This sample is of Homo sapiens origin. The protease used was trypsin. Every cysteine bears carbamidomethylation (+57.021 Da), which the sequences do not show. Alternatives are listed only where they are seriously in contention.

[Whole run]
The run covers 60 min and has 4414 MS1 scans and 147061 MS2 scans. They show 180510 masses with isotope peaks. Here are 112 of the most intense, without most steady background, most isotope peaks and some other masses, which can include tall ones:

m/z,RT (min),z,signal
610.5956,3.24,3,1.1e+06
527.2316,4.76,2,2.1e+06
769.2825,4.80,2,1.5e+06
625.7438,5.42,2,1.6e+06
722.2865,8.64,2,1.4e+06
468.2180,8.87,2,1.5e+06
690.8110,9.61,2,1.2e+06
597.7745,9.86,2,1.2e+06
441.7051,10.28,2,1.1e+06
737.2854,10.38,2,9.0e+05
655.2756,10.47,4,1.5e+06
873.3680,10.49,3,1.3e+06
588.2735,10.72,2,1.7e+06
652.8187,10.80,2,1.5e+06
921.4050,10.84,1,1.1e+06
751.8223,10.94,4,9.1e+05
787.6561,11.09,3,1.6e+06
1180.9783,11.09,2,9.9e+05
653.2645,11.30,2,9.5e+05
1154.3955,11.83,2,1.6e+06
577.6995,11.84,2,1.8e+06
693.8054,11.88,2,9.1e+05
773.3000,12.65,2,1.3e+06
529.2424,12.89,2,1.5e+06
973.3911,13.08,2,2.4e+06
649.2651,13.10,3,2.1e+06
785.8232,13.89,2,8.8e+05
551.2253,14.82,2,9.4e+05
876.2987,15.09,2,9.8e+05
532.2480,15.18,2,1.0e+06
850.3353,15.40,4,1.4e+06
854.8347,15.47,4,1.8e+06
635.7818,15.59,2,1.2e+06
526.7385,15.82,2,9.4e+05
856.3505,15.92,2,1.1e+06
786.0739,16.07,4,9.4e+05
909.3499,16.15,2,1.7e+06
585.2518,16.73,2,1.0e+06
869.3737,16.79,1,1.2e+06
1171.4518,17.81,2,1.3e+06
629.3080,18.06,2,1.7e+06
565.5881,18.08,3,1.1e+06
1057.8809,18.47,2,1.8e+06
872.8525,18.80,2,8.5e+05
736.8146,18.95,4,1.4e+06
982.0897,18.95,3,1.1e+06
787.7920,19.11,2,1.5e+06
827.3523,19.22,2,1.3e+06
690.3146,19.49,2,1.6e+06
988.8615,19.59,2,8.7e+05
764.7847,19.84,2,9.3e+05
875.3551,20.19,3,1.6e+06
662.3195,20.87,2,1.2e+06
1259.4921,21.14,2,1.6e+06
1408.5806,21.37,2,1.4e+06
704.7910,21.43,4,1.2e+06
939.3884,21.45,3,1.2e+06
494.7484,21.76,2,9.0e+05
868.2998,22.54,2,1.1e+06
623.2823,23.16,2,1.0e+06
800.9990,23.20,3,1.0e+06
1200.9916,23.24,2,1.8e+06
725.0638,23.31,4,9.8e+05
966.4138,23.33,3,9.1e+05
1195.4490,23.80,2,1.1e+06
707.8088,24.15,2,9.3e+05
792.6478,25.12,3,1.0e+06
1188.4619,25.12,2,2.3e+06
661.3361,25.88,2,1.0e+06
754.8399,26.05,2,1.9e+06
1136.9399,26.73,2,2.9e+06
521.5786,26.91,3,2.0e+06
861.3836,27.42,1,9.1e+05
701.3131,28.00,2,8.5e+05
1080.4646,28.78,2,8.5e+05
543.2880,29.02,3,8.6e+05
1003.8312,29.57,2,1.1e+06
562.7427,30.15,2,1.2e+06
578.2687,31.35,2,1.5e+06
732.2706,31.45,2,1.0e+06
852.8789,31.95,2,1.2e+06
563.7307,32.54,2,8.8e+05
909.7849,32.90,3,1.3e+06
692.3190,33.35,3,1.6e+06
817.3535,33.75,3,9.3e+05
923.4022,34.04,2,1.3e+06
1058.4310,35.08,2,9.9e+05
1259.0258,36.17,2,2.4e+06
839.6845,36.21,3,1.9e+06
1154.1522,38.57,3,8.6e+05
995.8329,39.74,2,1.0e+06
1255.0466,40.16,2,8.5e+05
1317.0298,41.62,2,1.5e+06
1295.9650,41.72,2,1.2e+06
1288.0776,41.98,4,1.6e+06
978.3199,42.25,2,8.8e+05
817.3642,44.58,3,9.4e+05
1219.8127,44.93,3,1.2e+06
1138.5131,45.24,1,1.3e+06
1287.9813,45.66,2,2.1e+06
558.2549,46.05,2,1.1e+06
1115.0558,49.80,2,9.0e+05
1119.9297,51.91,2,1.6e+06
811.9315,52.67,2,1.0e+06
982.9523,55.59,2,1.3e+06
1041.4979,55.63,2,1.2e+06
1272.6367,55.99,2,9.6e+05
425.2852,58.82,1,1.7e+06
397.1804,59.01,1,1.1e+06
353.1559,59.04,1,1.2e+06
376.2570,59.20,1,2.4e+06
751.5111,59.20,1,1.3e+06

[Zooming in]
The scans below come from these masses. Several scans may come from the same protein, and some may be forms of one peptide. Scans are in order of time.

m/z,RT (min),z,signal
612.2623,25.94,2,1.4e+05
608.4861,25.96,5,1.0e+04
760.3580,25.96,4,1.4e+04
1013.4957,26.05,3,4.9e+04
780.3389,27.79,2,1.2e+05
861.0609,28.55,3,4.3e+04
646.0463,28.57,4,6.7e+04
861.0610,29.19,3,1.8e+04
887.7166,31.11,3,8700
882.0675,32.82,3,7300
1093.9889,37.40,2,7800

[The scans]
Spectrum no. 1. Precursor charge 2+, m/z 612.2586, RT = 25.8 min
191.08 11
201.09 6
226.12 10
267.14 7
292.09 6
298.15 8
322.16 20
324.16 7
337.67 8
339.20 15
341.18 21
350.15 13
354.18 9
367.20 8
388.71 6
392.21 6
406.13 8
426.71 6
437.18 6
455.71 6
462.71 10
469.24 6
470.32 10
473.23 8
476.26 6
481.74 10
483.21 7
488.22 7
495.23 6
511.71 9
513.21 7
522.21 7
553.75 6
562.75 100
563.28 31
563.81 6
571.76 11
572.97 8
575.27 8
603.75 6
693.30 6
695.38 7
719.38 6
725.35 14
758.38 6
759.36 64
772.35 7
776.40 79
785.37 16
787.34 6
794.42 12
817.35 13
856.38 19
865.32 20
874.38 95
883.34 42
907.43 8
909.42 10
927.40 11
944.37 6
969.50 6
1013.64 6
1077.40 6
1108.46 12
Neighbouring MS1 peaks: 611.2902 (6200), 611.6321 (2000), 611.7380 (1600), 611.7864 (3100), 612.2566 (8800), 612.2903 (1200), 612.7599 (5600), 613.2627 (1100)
Peak annotations: y7 817.35, y8 +G 874.38, b2 +YW 350.15, b5 +GPA 575.27, y2-17 267.14, y7-98 719.38, y8-98 776.40, y8-18 856.38, y8-98^2+ 388.71, y9-98^2+ 481.74, y9-17^2+ 522.21, a2 322.16, p-98^2+ 563.28, p-17^2+ 603.75, int(GPA) 226.12
First choice: YWGPAS(ph)PTHK [55%]; YWGPASPT(ph)HK [35%]
The doubt is over which residue is modified.
Protein: Epidermal growth factor receptor kinase substrate 8-like protein 2 (EPS8L2, Q9H6S3)

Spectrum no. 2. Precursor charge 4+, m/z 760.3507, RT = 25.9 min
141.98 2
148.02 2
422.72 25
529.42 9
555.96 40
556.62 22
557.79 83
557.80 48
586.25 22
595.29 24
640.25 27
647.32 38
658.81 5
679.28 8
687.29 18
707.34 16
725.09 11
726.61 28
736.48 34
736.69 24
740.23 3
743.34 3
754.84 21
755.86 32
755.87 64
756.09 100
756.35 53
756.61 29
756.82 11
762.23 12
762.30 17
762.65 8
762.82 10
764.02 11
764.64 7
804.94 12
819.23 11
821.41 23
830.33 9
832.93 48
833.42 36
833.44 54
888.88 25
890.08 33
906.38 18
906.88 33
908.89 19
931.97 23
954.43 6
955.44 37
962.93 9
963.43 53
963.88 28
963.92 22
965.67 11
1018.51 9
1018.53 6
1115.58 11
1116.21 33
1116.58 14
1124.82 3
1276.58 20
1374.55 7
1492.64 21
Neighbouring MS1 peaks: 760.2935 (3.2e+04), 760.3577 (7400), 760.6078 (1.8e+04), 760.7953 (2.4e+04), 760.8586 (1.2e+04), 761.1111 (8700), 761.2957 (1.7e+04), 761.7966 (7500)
Peak annotations: y7 821.41, y10^2+ +PPV 557.79, y16^2+ 832.93, y18^2+ +PT 931.97, b5 595.29, b6 +S(ph) 762.30, b12 1374.55, b17^2+ 906.38, b18^2+ +L 962.93, b27^3+ 955.44, b12-98 1276.58, b12-17^2+ 679.28, p-18^4+ 755.86, p-17^4+ 756.09, p-17^4+ M+1 756.35, b17^2+ M+1 906.88
First choice: NSQKHS(ph)PTSEPTPPGDALPPVSSPHTHR [70%]; NSQKHSPTS(ph)EPTPPGDALPPVSSPHTHR [10%]; other [20%]
The doubt is over which residue is modified.
Protein: Epidermal growth factor receptor kinase substrate 8-like protein 2 (EPS8L2, Q9H6S3), if the peptide is right

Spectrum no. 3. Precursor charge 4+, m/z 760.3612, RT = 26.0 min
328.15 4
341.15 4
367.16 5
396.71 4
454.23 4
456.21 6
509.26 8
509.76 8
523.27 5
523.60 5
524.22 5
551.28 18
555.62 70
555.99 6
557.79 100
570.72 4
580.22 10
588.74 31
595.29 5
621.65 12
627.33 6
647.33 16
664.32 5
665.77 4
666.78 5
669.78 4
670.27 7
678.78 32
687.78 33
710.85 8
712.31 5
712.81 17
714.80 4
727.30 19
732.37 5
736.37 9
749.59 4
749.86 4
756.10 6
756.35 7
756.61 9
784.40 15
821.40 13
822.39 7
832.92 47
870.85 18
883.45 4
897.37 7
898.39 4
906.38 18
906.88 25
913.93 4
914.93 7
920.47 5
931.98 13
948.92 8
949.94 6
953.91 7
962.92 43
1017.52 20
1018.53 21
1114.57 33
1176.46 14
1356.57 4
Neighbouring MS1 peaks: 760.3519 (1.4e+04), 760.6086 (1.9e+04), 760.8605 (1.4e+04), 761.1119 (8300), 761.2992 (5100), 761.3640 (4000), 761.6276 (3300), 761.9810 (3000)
Peak annotations: y5 647.33, y7 +SS 821.40, y8 +V 920.47, y9 +P 1017.52, y9^2+ 509.26, y10 +P 1114.57, y10^2+ 557.79, y15^2+ 784.40, y15^3+ 523.27, y16^2+ +P 832.92, y16^3+ 555.62, y17^2+ +T 883.45, y18^2+ +P 931.98, y18^3+ 621.65, b5 595.29, b9^2+ 524.22, b10 +E 1176.46, b10^2+ 588.74, b12^2+ +PT 687.78, b16^2+ 870.85, b17^2+ +A 906.38, b18^2+ +L 962.92, b6-98 664.32, b10-17^2+ 580.22, b12-18^2+ 678.78, b13-18^2+ 727.30, b17-18^2+ 897.37, b18-98^2+ 913.93, b18-18^2+ 953.91, p-17^4+ 756.10, int(EPT) 328.15, int(PGDA) 341.15, int(PPGD) 367.16, int(PGDAL) 454.23, int(PPGDAL) 551.28, y9^2+ M+1 509.76, y15^3+ M+1 523.60, p-17^4+ M+1 756.35, p-17^4+ M+2 756.61, b17^2+ M+1 906.88, y9 M+1 1018.53
First choice: NSQKHS(ph)PTSEPTPPGDALPPVSSPHTHR [90%]
Protein: Epidermal growth factor receptor kinase substrate 8-like protein 2 (EPS8L2, Q9H6S3)

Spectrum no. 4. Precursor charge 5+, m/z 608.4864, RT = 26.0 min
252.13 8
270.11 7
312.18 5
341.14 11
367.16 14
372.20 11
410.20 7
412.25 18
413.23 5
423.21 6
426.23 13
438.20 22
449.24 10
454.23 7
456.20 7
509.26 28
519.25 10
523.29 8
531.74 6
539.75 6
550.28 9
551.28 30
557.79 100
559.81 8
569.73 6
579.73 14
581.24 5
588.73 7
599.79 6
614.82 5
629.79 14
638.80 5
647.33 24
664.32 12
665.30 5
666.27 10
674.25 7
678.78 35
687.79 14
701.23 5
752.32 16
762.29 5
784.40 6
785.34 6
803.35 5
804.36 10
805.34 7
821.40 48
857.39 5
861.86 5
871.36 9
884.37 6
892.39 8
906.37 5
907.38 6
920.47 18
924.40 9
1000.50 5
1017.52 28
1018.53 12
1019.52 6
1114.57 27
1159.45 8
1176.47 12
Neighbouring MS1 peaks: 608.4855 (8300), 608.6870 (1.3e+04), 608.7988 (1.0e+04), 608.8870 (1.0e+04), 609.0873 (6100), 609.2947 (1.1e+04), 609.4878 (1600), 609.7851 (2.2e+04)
Same neutral mass as scan 3, in a different charge state and at about the same time. Recurring here: that scan's y5, y7, y8, y9, y9^2+, y10, y10^2+ and y15^2+.
Peak annotations: y2 +HR 312.18, y3 +T 413.23, y4 +H 550.28, y5 +P 647.33, y7 +SS 821.40, y8 +V 920.47, y9 +P 1017.52, y9^2+ 509.26, y10 +P 1114.57, y10^2+ 557.79, y10^3+ 372.20, y15^2+ 784.40, b6 762.29, b10 1176.47, b10^2+ 588.73, b12^2+ +PT 687.79, y7-17 804.36, y9-17 1000.50, b6-98 664.32, b10-17 1159.45, b10-98^2+ 539.75, b10-18^2+ 579.73, b12-98^2+ 638.80, b12-18^2+ 678.78, b16-18^2+ 861.86, b17-98^2+ 857.39, int(PPG) 252.13, int(PGD) 270.11, int(PPGD) 367.16, int(PPGDA) 438.20, int(PGDAL) 454.23, int(PPGDAL) 551.28
First choice: NSQKHS(ph)PTSEPTPPGDALPPVSSPHTHR [55%]; NS(ph)QKHSPTSEPTPPGDALPPVSSPHTHR [25%]; other [20%]
The doubt is over which residue is modified.
Protein: Epidermal growth factor receptor kinase substrate 8-like protein 2 (EPS8L2, Q9H6S3), if the peptide is right

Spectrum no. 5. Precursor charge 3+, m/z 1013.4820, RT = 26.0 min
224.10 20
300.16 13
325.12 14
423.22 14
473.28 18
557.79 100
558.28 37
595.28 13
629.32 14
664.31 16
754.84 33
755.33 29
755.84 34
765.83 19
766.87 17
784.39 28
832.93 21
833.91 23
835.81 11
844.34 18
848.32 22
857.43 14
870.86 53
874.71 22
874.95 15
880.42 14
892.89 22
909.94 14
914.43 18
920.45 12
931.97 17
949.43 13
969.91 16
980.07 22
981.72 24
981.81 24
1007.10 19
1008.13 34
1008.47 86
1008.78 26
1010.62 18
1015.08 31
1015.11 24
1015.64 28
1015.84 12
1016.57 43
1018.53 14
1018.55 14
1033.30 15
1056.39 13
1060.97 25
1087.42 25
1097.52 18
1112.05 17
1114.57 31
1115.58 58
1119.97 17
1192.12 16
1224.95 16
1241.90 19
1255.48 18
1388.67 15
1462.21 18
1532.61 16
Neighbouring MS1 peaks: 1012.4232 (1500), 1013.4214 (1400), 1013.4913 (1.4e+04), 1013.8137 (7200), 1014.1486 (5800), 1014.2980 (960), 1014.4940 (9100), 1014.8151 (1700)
Peak annotations: y10 1114.57, y10^2+ 557.79, y15^2+ 784.39, y16^2+ +P 832.93, y18^2+ +PT 931.97, b5 595.28, b16^2+ 870.86, y5-18 629.32, y17-17^2+ 874.95, b6-98 664.31, b9-98 949.43
First choice: NSQKHS(ph)PTSEPTPPGDALPPVSSPHTHR [50%]; NSQKHSPTS(ph)EPTPPGDALPPVSSPHTHR [35%]; other [15%]
The doubt is over which residue is modified.
Protein: Epidermal growth factor receptor kinase substrate 8-like protein 2 (EPS8L2, Q9H6S3), if the peptide is right

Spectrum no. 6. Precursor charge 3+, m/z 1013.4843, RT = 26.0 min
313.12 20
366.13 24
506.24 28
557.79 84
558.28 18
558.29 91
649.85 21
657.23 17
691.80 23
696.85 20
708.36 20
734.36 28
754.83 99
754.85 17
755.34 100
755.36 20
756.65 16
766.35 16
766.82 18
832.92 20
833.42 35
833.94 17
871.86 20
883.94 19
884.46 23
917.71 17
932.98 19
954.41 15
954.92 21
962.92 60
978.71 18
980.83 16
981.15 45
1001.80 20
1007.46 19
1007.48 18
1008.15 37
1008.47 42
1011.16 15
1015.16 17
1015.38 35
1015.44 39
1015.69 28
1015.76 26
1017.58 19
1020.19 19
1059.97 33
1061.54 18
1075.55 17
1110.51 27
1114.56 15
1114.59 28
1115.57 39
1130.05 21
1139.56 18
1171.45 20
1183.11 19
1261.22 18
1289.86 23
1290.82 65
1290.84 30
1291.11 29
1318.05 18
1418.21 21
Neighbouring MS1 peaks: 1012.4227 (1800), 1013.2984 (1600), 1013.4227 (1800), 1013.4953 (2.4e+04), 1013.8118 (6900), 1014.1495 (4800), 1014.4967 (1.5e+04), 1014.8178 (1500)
Peak annotations: y6 734.36, y10 1114.56, y10^2+ 557.79, y12^2+ +AL 649.85, y16^2+ 832.92, b18^2+ 962.92, b20^2+ +PP 1059.97, y22-18^2+ 1130.05, b18-17^2+ 954.41, p-18^3+ 1007.48, y10^2+ M+1 558.29, y16^2+ M+1 833.42
First choice: NSQKHS(ph)PTSEPTPPGDALPPVSSPHTHR [20%]; NSQKHSPTSEPT(ph)PPGDALPPVSSPHTHR [15%]; NSQKHSPTS(ph)EPTPPGDALPPVSSPHTHR [15%]; other [50%]
The doubt is over which residue is modified.
Protein: Epidermal growth factor receptor kinase substrate 8-like protein 2 (EPS8L2, Q9H6S3), if the peptide is right

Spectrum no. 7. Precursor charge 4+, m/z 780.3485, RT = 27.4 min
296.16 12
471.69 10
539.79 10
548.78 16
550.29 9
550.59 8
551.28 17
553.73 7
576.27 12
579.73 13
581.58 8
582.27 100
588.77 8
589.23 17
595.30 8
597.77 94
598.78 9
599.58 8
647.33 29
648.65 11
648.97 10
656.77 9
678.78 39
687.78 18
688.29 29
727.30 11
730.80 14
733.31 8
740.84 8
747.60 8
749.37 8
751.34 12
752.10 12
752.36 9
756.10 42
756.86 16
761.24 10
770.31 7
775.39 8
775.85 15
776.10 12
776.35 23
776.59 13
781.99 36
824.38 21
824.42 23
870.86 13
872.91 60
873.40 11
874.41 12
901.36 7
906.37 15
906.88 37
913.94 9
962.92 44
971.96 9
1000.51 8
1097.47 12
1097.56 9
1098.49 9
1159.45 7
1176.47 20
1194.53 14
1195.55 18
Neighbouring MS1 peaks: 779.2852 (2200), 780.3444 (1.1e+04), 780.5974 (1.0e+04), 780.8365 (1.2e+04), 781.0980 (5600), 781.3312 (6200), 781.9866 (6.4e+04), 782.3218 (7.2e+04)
Compared with scan 3, this peptide measures about 79.95 Da heavier. The peaks in common include that scan's b5, b10, b12^2+, b16^2+, b17^2+, b18^2+ and y5. Shifted by that mass, divided by the ion's charge: that scan's y7 to 901.36, y9 to 1097.47, y10 to 1194.53, y10^2+ to 597.77, y15^2+ to 824.38.
Peak annotations: y4 550.29, y5 +P 647.33, y7 +SS(ph) 901.36, y9 +PV 1097.47, y10 +P 1194.53, y10^2+ 597.77, y14^2+ 775.85, y15^2+ +P 824.38, y16^2+ +P 872.91, y16^3+ 582.27, y18^2+ +PT 971.96, b5 595.30, b10 1176.47, b12^2+ +PT 687.78, b16^2+ 870.86, b17^2+ +A 906.37, b18^2+ +L 962.92, y10-98^2+ 548.78, y10-18^2+ 588.77, y15-98^2+ 775.39, b8-18^2+ 471.69, b10-17 1159.45, b10-18^2+ 579.73, b12-18^2+ 678.78, b13-18^2+ 727.30, b18-98^2+ 913.94, p-17^4+ 776.10, int(PPGDAL) 551.28, b12^2+ M+1 688.29, p-17^4+ M+1 776.35
First choice: NSQKHS(ph)PTSEPTPPGDALPPVSS(ph)PHTHR [55%]; NSQKHS(ph)PTSEPTPPGDALPPVS(ph)SPHTHR [15%]; NS(ph)QKHSPTSEPTPPGDALPPVSS(ph)PHTHR [5%]; other [25%]
The doubt is over which residue is modified.
Protein: Epidermal growth factor receptor kinase substrate 8-like protein 2 (EPS8L2, Q9H6S3), if the peptide is right

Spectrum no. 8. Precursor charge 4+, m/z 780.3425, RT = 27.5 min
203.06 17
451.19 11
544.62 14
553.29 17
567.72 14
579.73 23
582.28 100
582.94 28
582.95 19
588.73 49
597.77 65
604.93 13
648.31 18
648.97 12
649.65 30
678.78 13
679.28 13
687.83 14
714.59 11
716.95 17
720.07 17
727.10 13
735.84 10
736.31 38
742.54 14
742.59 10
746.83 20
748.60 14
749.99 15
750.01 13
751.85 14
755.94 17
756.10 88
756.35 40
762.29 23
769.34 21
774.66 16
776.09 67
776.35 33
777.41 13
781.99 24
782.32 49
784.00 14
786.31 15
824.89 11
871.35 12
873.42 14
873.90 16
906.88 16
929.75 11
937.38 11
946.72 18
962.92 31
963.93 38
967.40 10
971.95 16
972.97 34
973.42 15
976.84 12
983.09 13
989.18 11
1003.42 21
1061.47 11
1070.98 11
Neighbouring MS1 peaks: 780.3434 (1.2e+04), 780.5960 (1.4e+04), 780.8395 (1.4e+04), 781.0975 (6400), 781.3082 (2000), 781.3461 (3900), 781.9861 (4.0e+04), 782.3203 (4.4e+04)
Peak annotations: y7^2+ 451.19, y10^2+ +PPV 597.77, y16^3+ 582.28, y18^2+ +PT 971.95, y18^3+ 648.31, b6 762.29, b10^2+ 588.73, b13^2+ +PTP 736.31, b18^2+ 962.92, y20-18^2+ 1070.98, b10-18^2+ 579.73, b12-18^2+ 678.78, b12-17^2+ 679.28, b14-98^2+ 735.84, p-17^4+ 776.09, p-17^4+ M+1 776.35
First choice: NSQKHS(ph)PTSEPTPPGDALPPVSS(ph)PHTHR [40%]; NS(ph)QKHSPTSEPTPPGDALPPVSS(ph)PHTHR [20%]; NSQKHS(ph)PTSEPTPPGDALPPVS(ph)SPHTHR [10%]; NSQKHS(ph)PTSEPTPPGDALPPVSSPHT(ph)HR [10%]; other [20%]
The doubt is over which residue is modified.
Protein: Epidermal growth factor receptor kinase substrate 8-like protein 2 (EPS8L2, Q9H6S3), if the peptide is right

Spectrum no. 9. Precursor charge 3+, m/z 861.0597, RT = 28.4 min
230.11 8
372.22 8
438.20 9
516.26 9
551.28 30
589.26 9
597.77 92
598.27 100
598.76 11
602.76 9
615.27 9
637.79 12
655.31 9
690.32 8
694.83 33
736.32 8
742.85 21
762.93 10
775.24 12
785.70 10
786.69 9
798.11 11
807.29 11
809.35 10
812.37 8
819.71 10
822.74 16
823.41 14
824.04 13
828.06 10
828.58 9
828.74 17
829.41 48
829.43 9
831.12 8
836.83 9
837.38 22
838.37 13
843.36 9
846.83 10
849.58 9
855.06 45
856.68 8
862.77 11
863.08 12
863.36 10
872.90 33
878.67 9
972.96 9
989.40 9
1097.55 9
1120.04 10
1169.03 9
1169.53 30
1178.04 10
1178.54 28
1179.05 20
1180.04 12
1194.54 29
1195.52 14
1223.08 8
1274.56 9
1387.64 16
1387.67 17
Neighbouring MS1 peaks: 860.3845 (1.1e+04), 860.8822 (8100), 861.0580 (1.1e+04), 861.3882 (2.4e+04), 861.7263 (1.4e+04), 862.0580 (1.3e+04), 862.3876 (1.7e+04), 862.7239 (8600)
Peak annotations: y10 1194.54, y10^2+ 597.77, y16^2+ 872.90, y22^2+ 1179.05, b7 736.32, b8 +T 837.38, b13 1274.56, b13^2+ 637.79, b14 +L 1387.64, b15^2+ +P 742.85, y10-17^2+ 589.26, p-18^3+ 855.06, int(PPGDAL) 551.28, y10^2+ M+1 598.27
First choice: HSPTSEPTPPGDALPPVSS(ph)PHTHR [65%]; HSPTSEPTPPGDALPPVS(ph)SPHTHR [15%]; HSPTSEPTPPGDALPPVSSPHT(ph)HR [10%]
The doubt is over which residue is modified.
Protein: Epidermal growth factor receptor kinase substrate 8-like protein 2 (EPS8L2, Q9H6S3)

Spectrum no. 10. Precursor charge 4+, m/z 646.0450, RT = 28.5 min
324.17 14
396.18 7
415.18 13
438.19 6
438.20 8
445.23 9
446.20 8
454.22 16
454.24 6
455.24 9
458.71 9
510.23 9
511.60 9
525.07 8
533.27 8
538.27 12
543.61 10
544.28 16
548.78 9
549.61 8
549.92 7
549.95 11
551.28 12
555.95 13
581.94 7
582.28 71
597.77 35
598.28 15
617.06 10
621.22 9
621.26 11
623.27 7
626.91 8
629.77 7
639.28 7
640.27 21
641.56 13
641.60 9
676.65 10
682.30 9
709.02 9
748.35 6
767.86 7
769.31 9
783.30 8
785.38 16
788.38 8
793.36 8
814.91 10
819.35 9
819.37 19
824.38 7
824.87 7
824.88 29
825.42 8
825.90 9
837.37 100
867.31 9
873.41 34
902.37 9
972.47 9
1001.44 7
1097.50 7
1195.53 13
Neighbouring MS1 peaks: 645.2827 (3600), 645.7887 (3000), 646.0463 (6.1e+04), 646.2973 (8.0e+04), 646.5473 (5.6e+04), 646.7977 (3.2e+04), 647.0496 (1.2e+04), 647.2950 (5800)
Peak annotations: y5^2+ 324.17, y9 1097.50, y10^2+ +P 597.77, y15^2+ 824.38, y15^3+ 549.92, y16^3+ +P 582.28, b5 510.23, b6 +E 639.28, b8 +PT 837.37, y4-17 533.27, y10-98^2+ 548.78, b6-18 621.26, b8-18 819.37, b9-18^2+ 458.71, p-18^4+ 641.56, int(PTSE) 415.18, int(PPGDAL) 551.28
First choice: HSPTSEPTPPGDALPPVSS(ph)PHTHR [70%]; HSPTSEPTPPGDALPPVS(ph)SPHTHR [20%]; other [10%]
The doubt is over which residue is modified.
Protein: Epidermal growth factor receptor kinase substrate 8-like protein 2 (EPS8L2, Q9H6S3)

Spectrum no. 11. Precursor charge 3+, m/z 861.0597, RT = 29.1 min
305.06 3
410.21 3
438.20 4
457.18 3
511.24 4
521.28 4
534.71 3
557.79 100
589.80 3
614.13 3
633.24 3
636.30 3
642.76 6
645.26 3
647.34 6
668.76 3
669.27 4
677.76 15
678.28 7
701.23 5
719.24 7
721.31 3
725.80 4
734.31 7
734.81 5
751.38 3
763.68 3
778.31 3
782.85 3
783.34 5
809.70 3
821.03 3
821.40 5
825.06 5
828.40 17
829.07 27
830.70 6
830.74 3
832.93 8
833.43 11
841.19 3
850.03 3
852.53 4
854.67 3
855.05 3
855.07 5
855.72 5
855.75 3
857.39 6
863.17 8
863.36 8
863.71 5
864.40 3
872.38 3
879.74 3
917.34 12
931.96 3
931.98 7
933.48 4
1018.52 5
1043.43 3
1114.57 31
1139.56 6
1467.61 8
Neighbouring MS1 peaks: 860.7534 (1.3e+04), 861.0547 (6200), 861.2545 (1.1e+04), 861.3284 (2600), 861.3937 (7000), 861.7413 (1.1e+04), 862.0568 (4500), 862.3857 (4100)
Relative to scan 3, this peptide measures about 457.26 Da lighter. Recurring here: that scan's y5, y7, y10, y10^2+, y16^2+ and y18^2+. Shifted by that mass, divided by the ion's charge: that scan's b17^2+ to 677.76 (b13^2+ here).
Peak annotations: y5 647.34, y7 +SS 821.40, y10 +PPV 1114.57, y10^2+ 557.79, y16^2+ 832.93, y18^2+ +PT 931.98, b2 +HS(ph) 305.06, b6 719.24, b8 +PT 917.34, b13^2+ 677.76, b14 +L 1467.61, b14^2+ 734.31, b15^2+ +P 782.85, b6-18 701.23, b12-18^2+ 633.24, b13-18^2+ 668.76, p-98^3+ 828.40, p-18^3+ 855.07, int(PPGDA) 438.20, b15^2+ M+1 783.34
First choice: HS(ph)PTSEPTPPGDALPPVSSPHTHR [80%]; other [20%]
Protein: Epidermal growth factor receptor kinase substrate 8-like protein 2 (EPS8L2, Q9H6S3), if the peptide is right

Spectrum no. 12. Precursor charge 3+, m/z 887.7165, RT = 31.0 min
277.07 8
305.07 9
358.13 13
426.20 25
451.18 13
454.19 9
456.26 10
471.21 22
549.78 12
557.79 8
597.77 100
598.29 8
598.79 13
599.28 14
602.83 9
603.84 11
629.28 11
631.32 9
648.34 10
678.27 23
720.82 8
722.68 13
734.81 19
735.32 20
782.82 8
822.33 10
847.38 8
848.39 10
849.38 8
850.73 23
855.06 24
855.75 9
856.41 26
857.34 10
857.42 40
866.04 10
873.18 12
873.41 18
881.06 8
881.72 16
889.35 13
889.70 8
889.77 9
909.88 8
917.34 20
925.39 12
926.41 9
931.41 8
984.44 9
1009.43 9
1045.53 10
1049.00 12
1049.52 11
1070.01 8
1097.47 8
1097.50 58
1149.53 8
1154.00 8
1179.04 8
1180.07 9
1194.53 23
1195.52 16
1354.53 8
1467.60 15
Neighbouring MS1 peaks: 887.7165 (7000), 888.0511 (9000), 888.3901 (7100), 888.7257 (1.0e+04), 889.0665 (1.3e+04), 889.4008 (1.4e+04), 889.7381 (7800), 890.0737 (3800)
Peak annotations: y7^2+ 451.18, y9 +PV 1097.50, y10 +P 1194.53, y10^2+ 597.77, y22^2+ 1179.04, b2 +HS(ph) 305.07, b8 917.34, b13 1354.53, b14 +L 1467.60, b15^2+ +P 782.82, a2 277.07, p-98^3+ 855.06, p-18^3+ 881.72
First choice: HS(ph)PTSEPTPPGDALPPVSS(ph)PHTHR [55%]; HS(ph)PTSEPTPPGDALPPVS(ph)SPHTHR [15%]; HSPTS(ph)EPTPPGDALPPVSS(ph)PHTHR [5%]; HS(ph)PTSEPTPPGDALPPVSSPHT(ph)HR [5%]; other [20%]
The doubt is over which residue is modified.
Protein: Epidermal growth factor receptor kinase substrate 8-like protein 2 (EPS8L2, Q9H6S3), if the peptide is right

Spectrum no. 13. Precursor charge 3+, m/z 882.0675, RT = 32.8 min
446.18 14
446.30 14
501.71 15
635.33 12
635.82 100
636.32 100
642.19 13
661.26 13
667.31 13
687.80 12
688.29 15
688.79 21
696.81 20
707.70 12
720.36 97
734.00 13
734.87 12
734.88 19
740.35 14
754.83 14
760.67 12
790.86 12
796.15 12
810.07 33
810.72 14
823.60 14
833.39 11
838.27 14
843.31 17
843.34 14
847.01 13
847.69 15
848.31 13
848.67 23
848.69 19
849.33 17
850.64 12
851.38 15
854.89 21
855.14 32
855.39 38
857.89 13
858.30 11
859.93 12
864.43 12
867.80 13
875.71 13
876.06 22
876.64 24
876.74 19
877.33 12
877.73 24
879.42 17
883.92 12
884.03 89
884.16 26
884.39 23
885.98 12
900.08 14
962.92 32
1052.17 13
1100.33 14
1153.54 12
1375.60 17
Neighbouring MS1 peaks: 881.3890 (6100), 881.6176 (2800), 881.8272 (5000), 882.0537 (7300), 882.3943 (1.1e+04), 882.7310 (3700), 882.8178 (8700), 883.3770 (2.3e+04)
Peak annotations: -
First choice: not identified

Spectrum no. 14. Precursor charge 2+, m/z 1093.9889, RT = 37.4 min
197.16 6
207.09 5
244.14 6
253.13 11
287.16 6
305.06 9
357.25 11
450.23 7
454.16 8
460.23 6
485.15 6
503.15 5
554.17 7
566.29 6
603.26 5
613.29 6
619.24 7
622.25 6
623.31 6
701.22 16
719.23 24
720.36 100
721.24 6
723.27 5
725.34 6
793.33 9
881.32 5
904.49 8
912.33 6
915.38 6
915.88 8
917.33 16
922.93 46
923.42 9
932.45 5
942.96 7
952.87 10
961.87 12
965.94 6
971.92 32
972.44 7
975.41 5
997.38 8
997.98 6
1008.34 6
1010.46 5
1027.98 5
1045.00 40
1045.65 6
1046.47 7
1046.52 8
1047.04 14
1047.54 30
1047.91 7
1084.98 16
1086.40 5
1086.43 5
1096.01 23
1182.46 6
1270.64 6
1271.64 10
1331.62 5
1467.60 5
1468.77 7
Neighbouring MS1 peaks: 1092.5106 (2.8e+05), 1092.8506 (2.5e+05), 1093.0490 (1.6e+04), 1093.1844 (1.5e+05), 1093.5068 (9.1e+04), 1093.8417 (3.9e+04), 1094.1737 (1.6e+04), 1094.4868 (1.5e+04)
Peak annotations: y2 +PH 253.13, y6 623.31, y7 +P 720.36, y9 +AL 904.49, y13 1270.64, y15 +PT 1468.77, b2 +HS(ph) 305.06, b6 719.23, b8 +PT 917.33, b14 1467.60, b2-98 207.09, b4-18 485.15, b6-18 701.22, p-98^2+ 1045.00, p-18^2+ 1084.98
First choice: HS(ph)PTSEPTPPGDALPPVSSPH [85%]; other [15%]
Protein: Epidermal growth factor receptor kinase substrate 8-like protein 2 (EPS8L2, Q9H6S3)

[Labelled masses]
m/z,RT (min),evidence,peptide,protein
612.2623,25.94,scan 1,YWGPAS(ph)PTHK (site uncertain),EPS8L2
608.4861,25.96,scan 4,NSQKHS(ph)PTSEPTPPGDALPPVSSPHTHR (uncertain),"EPS8L2, if the peptide is right"
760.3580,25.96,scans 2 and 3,NSQKHS(ph)PTSEPTPPGDALPPVSSPHTHR,EPS8L2
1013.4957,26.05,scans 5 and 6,NSQKHS(ph)PTSEPTPPGDALPPVSSPHTHR (only a guess),"EPS8L2, if the peptide is right"
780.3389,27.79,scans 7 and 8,NSQKHS(ph)PTSEPTPPGDALPPVSS(ph)PHTHR (uncertain),"EPS8L2, if the peptide is right"
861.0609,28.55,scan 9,HSPTSEPTPPGDALPPVSS(ph)PHTHR (site uncertain),EPS8L2
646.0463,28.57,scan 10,HSPTSEPTPPGDALPPVSS(ph)PHTHR (site uncertain),EPS8L2
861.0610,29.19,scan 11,HS(ph)PTSEPTPPGDALPPVSSPHTHR (uncertain),"EPS8L2, if the peptide is right"
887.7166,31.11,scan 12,HS(ph)PTSEPTPPGDALPPVSS(ph)PHTHR (uncertain),"EPS8L2, if the peptide is right"
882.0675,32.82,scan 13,unassigned,-
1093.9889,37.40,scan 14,HS(ph)PTSEPTPPGDALPPVSSPH,EPS8L2

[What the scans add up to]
- Scans 1, 3, 9, 10 and 14: 4 peptides of Epidermal growth factor receptor kinase substrate 8-like protein 2 (EPS8L2, Q9H6S3). These scans cover residues 458-485 and 565-574 of its 715 residues. Scans 2, 4, 5, 6, 7, 8, 11 and 12 may belong here too.